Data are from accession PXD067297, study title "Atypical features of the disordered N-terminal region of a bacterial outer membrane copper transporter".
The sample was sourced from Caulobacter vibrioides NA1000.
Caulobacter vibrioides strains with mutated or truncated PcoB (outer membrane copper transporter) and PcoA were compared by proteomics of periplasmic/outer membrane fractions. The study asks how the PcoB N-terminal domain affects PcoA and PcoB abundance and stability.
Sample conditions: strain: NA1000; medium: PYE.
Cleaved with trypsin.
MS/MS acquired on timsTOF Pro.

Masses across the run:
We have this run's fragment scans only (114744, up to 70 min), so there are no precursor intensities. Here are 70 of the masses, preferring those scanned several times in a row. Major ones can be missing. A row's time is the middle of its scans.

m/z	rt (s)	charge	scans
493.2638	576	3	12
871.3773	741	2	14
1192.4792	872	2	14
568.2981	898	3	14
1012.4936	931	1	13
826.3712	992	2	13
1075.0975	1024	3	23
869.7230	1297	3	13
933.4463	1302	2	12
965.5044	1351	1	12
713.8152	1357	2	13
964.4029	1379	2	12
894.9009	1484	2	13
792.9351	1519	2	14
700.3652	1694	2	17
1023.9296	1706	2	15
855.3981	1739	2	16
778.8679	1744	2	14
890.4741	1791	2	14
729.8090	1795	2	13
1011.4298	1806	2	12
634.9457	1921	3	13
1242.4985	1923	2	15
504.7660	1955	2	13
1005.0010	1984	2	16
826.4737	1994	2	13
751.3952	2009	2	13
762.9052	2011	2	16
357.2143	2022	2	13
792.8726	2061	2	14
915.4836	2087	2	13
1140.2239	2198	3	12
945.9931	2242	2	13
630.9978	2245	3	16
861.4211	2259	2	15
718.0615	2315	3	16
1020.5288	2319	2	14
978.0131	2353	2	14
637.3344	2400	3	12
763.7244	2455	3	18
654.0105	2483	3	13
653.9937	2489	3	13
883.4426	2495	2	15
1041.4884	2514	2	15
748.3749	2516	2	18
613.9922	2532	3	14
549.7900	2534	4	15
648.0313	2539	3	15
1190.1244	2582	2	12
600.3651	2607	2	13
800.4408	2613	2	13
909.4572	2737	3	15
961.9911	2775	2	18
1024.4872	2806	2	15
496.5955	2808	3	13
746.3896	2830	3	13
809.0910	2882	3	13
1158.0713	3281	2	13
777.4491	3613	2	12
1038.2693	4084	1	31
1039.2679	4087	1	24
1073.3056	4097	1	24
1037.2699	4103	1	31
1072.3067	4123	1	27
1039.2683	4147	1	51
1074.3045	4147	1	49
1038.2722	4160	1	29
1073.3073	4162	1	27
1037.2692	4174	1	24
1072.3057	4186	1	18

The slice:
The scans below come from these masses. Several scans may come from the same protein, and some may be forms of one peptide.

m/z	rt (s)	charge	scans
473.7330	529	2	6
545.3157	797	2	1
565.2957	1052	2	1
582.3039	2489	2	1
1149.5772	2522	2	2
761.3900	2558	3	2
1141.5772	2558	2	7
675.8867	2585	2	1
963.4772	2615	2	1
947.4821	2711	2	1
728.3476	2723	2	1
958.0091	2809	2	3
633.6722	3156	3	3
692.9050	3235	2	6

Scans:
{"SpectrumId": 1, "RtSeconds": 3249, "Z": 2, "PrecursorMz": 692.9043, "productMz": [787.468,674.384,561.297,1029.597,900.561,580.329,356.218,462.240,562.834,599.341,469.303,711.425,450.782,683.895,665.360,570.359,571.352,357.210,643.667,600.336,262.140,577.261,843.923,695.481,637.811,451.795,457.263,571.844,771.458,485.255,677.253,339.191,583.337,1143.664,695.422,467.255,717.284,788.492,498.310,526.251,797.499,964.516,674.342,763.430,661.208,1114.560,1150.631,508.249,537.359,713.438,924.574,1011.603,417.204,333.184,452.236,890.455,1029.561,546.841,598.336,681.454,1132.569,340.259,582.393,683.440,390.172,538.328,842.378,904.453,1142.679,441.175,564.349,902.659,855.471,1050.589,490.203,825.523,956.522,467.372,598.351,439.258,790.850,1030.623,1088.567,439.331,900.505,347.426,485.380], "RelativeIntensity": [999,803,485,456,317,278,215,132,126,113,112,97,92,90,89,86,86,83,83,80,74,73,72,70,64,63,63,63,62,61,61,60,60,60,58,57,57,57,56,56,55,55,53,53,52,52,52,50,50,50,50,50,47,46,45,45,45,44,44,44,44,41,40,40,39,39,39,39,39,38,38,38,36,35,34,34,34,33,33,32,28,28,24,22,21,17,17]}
First choice: EILELILVETGR - 99%
Matched peaks:
  787.468 y7
  674.384 y6
  561.297 y5
  1029.597 y9
  900.561 y8
  580.329 b5-H2O
  356.218 b3
  562.834 y10-H2O++
  469.303 int. ILEL
  711.425 b6
  450.782 y8++
  683.895 prec-H2O++
  457.263 a4
  571.844 y10++
  485.255 b4
  467.255 b4-H2O
  1011.603 y9-H2O
  333.184 y3
  340.259 int. LIL
  1142.679 y10
  598.351 b5
  439.331 int. LILV

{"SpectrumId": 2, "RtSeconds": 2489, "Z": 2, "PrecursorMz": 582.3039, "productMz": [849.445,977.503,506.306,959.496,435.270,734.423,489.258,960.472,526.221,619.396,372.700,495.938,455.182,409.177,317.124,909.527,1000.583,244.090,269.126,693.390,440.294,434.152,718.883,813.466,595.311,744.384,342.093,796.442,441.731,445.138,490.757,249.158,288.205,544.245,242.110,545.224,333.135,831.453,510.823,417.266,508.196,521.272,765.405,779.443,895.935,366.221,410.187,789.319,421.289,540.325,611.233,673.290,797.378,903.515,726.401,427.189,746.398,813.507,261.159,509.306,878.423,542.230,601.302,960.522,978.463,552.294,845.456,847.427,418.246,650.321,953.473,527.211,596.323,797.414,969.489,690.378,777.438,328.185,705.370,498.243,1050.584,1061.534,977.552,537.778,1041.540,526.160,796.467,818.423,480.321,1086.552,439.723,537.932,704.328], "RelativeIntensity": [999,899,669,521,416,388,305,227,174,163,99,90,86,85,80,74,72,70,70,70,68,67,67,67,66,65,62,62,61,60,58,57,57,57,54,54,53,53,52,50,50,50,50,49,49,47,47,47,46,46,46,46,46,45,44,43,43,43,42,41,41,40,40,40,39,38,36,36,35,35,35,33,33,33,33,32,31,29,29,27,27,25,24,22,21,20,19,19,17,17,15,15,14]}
First choice: SVQDDLAFLR - 99%
Matched peaks:
  849.445 y7
  977.503 y8
  506.306 y4
  959.496 y8-H2O
  435.270 y3
  734.423 y6
  489.258 y8++
  960.472 y8-NH3
  619.396 y5
  288.205 y2
  545.224 b5
  417.266 y3-H2O
  261.159 int. FL
  418.246 y3-NH3
  527.211 b5-H2O

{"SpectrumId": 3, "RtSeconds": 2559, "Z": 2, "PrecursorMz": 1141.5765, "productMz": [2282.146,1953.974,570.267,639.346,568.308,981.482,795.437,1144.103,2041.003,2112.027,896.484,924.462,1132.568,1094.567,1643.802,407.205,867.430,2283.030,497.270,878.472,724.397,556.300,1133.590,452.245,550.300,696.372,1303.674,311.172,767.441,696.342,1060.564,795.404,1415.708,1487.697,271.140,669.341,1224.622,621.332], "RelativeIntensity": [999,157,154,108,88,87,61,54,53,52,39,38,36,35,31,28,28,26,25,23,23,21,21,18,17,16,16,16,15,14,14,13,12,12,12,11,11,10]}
First choice: AVASPAAAGVTYELGGPTVYTMR - 99%
Matched peaks:
  2282.146 prec
  1953.974 y19
  570.267 y4
  639.346 b8
  568.308 b7
  981.482 y9
  795.437 b10
  2041.003 y20
  2112.027 y21
  896.484 b11
  924.462 y8
  1132.568 prec-H2O++
  1094.567 y10
  1643.802 y15
  407.205 y3
  867.430 y7
  497.270 b6
  878.472 b11-H2O
  550.300 b7-H2O
  696.372 b9
  311.172 b4-H2O
  767.441 a10
  1415.708 b16
  1487.697 y13
  271.140 int. AAAG
  669.341 y5
  621.332 b8-H2O

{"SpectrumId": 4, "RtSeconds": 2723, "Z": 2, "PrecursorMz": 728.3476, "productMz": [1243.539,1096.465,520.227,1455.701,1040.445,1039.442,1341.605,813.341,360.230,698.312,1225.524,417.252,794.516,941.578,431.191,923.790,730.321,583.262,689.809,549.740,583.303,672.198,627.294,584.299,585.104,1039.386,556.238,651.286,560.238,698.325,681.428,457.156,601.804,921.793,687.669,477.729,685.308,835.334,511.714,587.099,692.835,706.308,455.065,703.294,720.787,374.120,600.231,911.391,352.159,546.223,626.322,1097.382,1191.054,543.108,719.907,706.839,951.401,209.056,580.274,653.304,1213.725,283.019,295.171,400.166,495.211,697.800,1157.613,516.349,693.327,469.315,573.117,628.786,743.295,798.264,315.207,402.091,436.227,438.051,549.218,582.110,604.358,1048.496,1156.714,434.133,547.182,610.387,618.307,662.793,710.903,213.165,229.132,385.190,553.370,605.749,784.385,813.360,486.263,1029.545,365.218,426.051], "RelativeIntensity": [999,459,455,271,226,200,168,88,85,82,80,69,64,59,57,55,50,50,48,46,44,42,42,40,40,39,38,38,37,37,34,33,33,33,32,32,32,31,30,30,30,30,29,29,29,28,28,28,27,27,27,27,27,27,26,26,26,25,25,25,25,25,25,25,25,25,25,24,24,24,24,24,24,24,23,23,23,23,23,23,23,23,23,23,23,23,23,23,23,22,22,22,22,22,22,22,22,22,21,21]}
First choice: IVFGPEDDFFNR - 99%
Matched peaks:
  1243.539 y10
  1096.465 y9
  520.227 y8++
  1040.445 y8 M+1
  1039.442 y8
  360.230 b3
  1225.524 y10-H2O
  417.252 b4
  431.191 int. FGPE
  583.303 y4
  698.325 y5
  457.156 int. PEDD
  511.714 y8-NH3++
  436.227 y3
  662.793 y11-H2O++
  813.360 y6

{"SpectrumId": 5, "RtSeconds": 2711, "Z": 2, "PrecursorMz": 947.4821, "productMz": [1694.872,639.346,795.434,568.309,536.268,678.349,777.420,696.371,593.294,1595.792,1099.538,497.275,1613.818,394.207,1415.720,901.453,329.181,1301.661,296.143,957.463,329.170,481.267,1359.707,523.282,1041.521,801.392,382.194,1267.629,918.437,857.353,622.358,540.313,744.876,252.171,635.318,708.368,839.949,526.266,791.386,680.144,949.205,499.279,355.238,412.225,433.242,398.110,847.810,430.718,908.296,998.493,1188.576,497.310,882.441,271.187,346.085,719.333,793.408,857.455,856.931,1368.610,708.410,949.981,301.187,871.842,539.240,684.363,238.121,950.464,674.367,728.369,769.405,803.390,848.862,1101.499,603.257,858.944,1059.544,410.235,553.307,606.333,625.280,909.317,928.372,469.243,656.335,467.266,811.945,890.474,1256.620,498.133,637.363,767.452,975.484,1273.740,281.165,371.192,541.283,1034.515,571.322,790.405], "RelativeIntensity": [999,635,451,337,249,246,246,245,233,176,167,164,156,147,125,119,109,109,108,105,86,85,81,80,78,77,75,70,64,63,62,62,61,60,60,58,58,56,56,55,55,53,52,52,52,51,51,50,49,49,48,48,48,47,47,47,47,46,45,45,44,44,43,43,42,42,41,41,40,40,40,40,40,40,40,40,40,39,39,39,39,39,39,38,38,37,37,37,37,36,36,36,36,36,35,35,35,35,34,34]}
Relative to scan 3, the neutral mass is about 388.19 Da lighter. Recurring here: that scan's b6, b7, b8, b9, b10 and b16. Shifted by that mass: scan 3's y8 to 536.268 (y5 here), y9 to 593.294 (y6 here).
First choice: AVASPAAAGVTYELGGPTVY - 99%
Matched peaks:
  1694.872 b19-H2O
  639.346 b8
  795.434 b10
  568.309 b7
  536.268 y5
  678.349 b9-H2O
  777.420 b10-H2O
  696.371 b9
  593.294 y6
  1595.792 b18-H2O
  1099.538 y10
  497.275 b6
  1613.818 b18
  1415.720 b16
  329.181 b4
  1301.661 b14
  1041.521 b12-H2O
  382.194 y3
  540.313 a7
  998.493 y9
  1188.576 b13
  301.187 a4
  1059.544 b12

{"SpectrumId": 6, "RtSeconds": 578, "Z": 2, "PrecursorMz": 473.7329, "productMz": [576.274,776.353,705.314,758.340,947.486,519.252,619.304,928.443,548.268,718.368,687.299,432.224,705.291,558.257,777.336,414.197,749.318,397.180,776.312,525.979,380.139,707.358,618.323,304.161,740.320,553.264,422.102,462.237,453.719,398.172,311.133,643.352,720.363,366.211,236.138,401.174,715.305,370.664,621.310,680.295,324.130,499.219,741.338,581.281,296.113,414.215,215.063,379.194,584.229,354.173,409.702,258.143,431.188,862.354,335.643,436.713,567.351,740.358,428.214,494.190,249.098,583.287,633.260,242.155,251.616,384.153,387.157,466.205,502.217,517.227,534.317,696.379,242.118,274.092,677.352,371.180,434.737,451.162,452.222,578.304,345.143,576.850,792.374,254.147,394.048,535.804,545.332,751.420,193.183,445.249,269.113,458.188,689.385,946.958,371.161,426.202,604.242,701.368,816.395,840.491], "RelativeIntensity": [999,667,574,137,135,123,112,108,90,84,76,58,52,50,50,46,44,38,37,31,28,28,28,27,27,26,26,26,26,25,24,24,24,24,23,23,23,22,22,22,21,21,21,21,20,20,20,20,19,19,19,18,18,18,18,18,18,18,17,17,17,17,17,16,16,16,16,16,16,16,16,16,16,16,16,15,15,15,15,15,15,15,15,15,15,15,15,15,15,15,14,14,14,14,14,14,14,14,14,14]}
First choice: GLAEGSQER - 99%
Matched peaks:
  576.274 y5
  776.353 y7
  705.314 y6
  758.340 y7-H2O
  519.252 y4
  687.299 y6-H2O
  432.224 y3
  558.257 y5-H2O
  304.161 y2
  414.215 y3-H2O
  436.713 y8-NH3++
  428.214 b5
  251.616 y4-NH3++
  345.143 int. SQE

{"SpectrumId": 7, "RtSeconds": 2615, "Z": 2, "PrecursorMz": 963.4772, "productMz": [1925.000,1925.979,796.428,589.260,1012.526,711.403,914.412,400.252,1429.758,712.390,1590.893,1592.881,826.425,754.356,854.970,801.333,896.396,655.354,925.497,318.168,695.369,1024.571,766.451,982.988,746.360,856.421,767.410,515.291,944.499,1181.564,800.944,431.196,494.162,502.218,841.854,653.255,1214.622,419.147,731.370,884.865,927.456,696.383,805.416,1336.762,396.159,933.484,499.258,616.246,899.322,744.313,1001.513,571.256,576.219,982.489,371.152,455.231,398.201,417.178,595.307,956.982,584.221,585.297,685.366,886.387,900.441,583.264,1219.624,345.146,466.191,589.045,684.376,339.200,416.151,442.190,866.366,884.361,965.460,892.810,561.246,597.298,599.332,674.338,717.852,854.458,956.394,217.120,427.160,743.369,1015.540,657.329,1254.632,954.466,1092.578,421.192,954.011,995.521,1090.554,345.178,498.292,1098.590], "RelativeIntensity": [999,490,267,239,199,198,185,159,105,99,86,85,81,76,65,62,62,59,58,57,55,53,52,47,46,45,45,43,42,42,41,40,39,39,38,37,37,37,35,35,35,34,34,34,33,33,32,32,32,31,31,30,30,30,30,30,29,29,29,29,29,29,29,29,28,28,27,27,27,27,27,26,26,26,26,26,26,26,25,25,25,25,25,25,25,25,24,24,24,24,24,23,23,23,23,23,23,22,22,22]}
First choice: SDNVAEQGLPGLAEAGVTPT - 70%
Matched peaks:
  1012.526 y11
  914.412 b9
  801.333 b8
  896.396 b9-H2O
  318.168 y3
  1181.564 b12
  616.246 b6
  744.313 b7
  674.338 y7
  217.120 y2
  954.466 prec-H2O++

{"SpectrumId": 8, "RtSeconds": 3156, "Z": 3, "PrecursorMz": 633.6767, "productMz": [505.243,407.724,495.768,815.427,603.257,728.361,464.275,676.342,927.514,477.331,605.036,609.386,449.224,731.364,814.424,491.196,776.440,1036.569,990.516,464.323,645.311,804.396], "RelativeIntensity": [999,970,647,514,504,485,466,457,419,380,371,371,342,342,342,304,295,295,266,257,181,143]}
First choice: FAQMAALAPALPLVGGDTR - 60%
Matched peaks:
  505.243 y5
  407.724 y8++
  603.257 b6-NH3
  464.275 y9++
  927.514 y9
  804.396 b8

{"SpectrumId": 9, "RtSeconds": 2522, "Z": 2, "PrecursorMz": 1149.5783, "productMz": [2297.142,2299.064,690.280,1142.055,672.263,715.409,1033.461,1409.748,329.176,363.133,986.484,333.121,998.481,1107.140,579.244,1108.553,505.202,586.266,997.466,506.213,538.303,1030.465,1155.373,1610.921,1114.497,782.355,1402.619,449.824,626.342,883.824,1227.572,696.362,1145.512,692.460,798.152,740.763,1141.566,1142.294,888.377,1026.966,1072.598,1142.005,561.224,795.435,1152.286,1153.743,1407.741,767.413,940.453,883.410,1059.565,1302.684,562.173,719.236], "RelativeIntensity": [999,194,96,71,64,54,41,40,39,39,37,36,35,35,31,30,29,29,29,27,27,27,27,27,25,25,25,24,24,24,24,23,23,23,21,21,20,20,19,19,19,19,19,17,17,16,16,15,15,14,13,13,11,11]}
Relative to scan 3, this peptide measures about 16.00 Da heavier. The peaks in common include that scan's b9 and b10. Moved by the same mass: that scan's y4 to 586.266, y8 to 940.453, y9 to 997.466.
First choice: AVASPAAAGVTYELGGPTVYTM(ox)R - 90%
Matched peaks:
  329.176 b4
  586.266 y4
  997.466 y9
  696.362 b9
  795.435 b10
  940.453 y8
  1059.565 b12

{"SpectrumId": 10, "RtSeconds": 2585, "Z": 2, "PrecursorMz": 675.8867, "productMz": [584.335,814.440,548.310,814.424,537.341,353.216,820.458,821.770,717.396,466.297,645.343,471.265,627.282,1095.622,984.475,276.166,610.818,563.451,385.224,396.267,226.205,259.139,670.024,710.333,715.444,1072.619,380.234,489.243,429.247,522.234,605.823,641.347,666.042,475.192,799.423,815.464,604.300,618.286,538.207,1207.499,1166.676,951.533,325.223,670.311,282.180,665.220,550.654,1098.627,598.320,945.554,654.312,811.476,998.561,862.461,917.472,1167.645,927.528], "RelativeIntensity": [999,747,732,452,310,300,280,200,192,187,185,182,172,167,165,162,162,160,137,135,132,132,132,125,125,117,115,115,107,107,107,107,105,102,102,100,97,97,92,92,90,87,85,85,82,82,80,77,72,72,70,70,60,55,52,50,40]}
First choice: ALAPALPLVGGDTR - 99%
Matched peaks:
  814.440 y8
  548.310 y11++
  537.341 b6
  353.216 b4
  717.396 y7
  1095.622 y11
  276.166 y2
  259.139 y2-NH3
  604.300 y6
  325.223 a4
  282.180 int. LAP
  998.561 y10
  927.528 y9

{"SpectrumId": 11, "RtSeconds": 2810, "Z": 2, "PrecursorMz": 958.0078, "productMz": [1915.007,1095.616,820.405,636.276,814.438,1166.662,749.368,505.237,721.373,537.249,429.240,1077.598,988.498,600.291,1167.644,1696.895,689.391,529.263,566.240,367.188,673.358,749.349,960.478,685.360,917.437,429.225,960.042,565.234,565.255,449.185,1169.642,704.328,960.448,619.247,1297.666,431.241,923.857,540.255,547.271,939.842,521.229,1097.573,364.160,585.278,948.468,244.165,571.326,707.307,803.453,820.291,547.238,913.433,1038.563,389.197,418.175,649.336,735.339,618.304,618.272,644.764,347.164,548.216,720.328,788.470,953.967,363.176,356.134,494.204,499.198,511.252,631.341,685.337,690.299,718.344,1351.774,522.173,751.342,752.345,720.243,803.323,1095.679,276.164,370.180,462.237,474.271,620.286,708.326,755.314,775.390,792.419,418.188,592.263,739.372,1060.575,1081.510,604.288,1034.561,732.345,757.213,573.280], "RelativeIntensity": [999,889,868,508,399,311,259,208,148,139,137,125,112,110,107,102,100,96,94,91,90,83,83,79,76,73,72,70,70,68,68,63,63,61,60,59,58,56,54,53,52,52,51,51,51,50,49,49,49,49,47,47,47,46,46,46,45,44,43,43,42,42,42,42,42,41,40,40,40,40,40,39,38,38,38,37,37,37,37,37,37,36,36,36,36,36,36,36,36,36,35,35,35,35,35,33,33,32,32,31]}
Against scan 10, the neutral mass is about 564.24 Da heavier. Recurring here: that scan's y2, y8 and y11. Moved by the same mass: scan 10's b4 to 917.437 (b9 here).
First choice: FAQM(ox)AALAPALPLVGGDTR - 99%
Matched peaks:
  1915.007 prec
  1095.616 y11
  820.405 b8
  636.276 b6
  814.438 y8
  1166.662 y12
  749.368 b7
  505.237 y5
  537.249 a5
  1077.598 y11-H2O
  988.498 b10
  1696.895 y17
  685.360 b7-CH4SO
  917.437 b9
  565.234 b5
  619.247 b6-NH3
  547.238 b5-H2O
  418.175 int. AQM(ox)A
  618.272 b6-H2O
  548.216 b5-NH3
  494.204 b4
  276.164 y2
  732.345 b7-NH3

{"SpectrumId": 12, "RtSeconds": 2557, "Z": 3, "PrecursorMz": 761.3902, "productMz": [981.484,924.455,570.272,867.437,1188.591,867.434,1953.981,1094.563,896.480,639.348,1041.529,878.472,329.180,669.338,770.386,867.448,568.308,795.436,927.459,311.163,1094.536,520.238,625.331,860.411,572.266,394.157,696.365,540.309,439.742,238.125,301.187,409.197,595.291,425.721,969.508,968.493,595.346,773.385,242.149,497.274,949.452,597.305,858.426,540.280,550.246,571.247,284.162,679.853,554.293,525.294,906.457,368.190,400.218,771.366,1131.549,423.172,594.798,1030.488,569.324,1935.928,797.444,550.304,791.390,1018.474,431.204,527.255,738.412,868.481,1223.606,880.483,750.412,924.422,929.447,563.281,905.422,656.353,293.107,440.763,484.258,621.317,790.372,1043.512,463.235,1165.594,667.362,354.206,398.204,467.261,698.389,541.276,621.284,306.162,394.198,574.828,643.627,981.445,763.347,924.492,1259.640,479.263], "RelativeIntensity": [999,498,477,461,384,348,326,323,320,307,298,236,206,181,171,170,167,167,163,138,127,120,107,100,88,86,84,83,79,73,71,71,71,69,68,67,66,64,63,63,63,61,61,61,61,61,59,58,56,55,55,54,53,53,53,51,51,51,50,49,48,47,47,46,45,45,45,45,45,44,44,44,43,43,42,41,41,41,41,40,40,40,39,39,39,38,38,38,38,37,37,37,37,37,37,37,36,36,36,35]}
Same neutral mass as scan 3, at another charge and at about the same time. Shared peaks include scan 3's b11, y4, y5, y7, y8, y9, y10 and y19.
First choice: AVASPAAAGVTYELGGPTVYTMR - 99%
Matched peaks:
  981.484 y9
  924.455 y8
  570.272 y4
  867.437 y7
  1188.591 b13
  1953.981 y19
  1094.563 y10
  896.480 b11
  639.348 b8
  1041.529 b12-H2O
  878.472 b11-H2O
  329.180 b4
  669.338 y5
  770.386 y6
  568.308 b7
  795.436 b10
  696.365 b9
  301.187 a4
  968.493 y19-H2O++
  242.149 b3
  497.274 b6
  906.457 y8-H2O
  368.190 int. PAAAG
  1935.928 y19-H2O
  550.304 b7-H2O
  1223.606 y11
  467.261 int. PAAAGV
  306.162 y2
  479.263 b6-H2O

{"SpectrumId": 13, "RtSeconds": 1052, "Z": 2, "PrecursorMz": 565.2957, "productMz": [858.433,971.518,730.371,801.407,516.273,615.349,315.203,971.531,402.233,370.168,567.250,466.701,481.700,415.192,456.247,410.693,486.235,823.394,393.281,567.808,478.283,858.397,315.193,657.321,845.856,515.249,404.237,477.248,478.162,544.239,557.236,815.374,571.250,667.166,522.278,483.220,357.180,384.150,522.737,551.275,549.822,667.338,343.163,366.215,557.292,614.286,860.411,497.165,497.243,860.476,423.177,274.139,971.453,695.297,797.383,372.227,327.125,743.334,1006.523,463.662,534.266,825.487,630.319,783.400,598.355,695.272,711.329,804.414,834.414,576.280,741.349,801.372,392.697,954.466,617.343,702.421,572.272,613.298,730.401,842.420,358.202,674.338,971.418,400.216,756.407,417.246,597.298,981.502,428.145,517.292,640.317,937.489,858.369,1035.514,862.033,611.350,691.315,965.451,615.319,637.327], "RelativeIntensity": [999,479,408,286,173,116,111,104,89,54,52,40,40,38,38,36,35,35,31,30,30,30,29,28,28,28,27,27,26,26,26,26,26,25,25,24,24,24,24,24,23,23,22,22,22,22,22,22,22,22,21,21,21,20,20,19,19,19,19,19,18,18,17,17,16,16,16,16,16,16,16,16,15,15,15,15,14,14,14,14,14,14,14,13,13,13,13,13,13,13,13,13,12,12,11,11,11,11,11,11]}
First choice: SAIGADVNSPAK - 99%
Matched peaks:
  858.433 y9
  971.518 y10
  730.371 y7
  801.407 y8
  516.273 y5
  615.349 y6
  315.203 y3
  402.233 y4
  515.249 b6
  477.248 y10-H2O++
  815.374 b9
  357.180 y7-NH3++
  343.163 int. GADV
  497.243 b6-H2O
  797.383 b9-H2O
  783.400 y8-H2O
  711.329 b8-NH3
  392.697 y8-NH3++
  400.216 b5
  965.451 b11-H2O

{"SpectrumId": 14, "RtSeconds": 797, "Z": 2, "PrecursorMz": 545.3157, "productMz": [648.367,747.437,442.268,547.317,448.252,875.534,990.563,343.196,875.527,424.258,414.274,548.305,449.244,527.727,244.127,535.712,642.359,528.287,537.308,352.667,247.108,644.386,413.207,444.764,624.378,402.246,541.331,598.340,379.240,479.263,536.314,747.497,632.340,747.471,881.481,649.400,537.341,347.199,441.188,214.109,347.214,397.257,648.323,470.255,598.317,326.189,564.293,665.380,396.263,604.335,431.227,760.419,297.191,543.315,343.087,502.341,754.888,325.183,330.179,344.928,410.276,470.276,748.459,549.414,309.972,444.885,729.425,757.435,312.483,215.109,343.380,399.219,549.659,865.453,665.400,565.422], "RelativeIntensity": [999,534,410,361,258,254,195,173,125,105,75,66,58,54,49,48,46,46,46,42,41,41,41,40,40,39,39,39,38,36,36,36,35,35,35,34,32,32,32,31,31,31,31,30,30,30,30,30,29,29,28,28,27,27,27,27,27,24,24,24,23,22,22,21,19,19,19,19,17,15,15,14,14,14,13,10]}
First choice: no peptide assigned

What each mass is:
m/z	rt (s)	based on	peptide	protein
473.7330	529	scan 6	GLAEGSQER	Uncharacterized protein (A0A0H3C8P7)
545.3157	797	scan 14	unknown	-
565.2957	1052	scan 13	SAIGADVNSPAK	NADH-ubiquinone oxidoreductase subunit (A0A0H3CCA7)
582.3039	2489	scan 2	SVQDDLAFLR	Uncharacterized protein (A0A0H3C8P7)
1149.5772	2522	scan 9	AVASPAAAGVTYELGGPTVYTM(ox)R	NADH-ubiquinone oxidoreductase subunit (A0A0H3CCA7)
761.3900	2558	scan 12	AVASPAAAGVTYELGGPTVYTMR	NADH-ubiquinone oxidoreductase subunit (A0A0H3CCA7)
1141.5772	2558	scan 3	AVASPAAAGVTYELGGPTVYTMR	NADH-ubiquinone oxidoreductase subunit (A0A0H3CCA7)
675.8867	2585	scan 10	ALAPALPLVGGDTR	NADH-ubiquinone oxidoreductase subunit (A0A0H3CCA7)
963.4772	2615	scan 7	SDNVAEQGLPGLAEAGVTPT (uncertain)	NADH-ubiquinone oxidoreductase subunit (A0A0H3CCA7), if the peptide is right
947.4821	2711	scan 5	AVASPAAAGVTYELGGPTVY	NADH-ubiquinone oxidoreductase subunit (A0A0H3CCA7)
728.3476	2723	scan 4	IVFGPEDDFFNR	NADH-ubiquinone oxidoreductase subunit (A0A0H3CCA7)
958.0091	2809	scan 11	FAQM(ox)AALAPALPLVGGDTR	NADH-ubiquinone oxidoreductase subunit (A0A0H3CCA7)
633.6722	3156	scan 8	FAQMAALAPALPLVGGDTR (uncertain)	NADH-ubiquinone oxidoreductase subunit (A0A0H3CCA7), if the peptide is right
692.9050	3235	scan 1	EILELILVETGR	NADH-ubiquinone oxidoreductase subunit (A0A0H3CCA7)

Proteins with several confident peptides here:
- Scans 1, 3, 4, 5, 9, 10, 11, 12 and 13: 7 peptides of NADH-ubiquinone oxidoreductase subunit (CCNA_03718, A0A0H3CCA7). These scans cover residues 116-127, 153-183 and 199-233 of its 319 residues. Scans 7 and 8 may belong here too.
- Scans 2 and 6: 2 peptides of Uncharacterized protein (CCNA_02290, A0A0H3C8P7). These scans cover residues 12-30 of its 215 residues.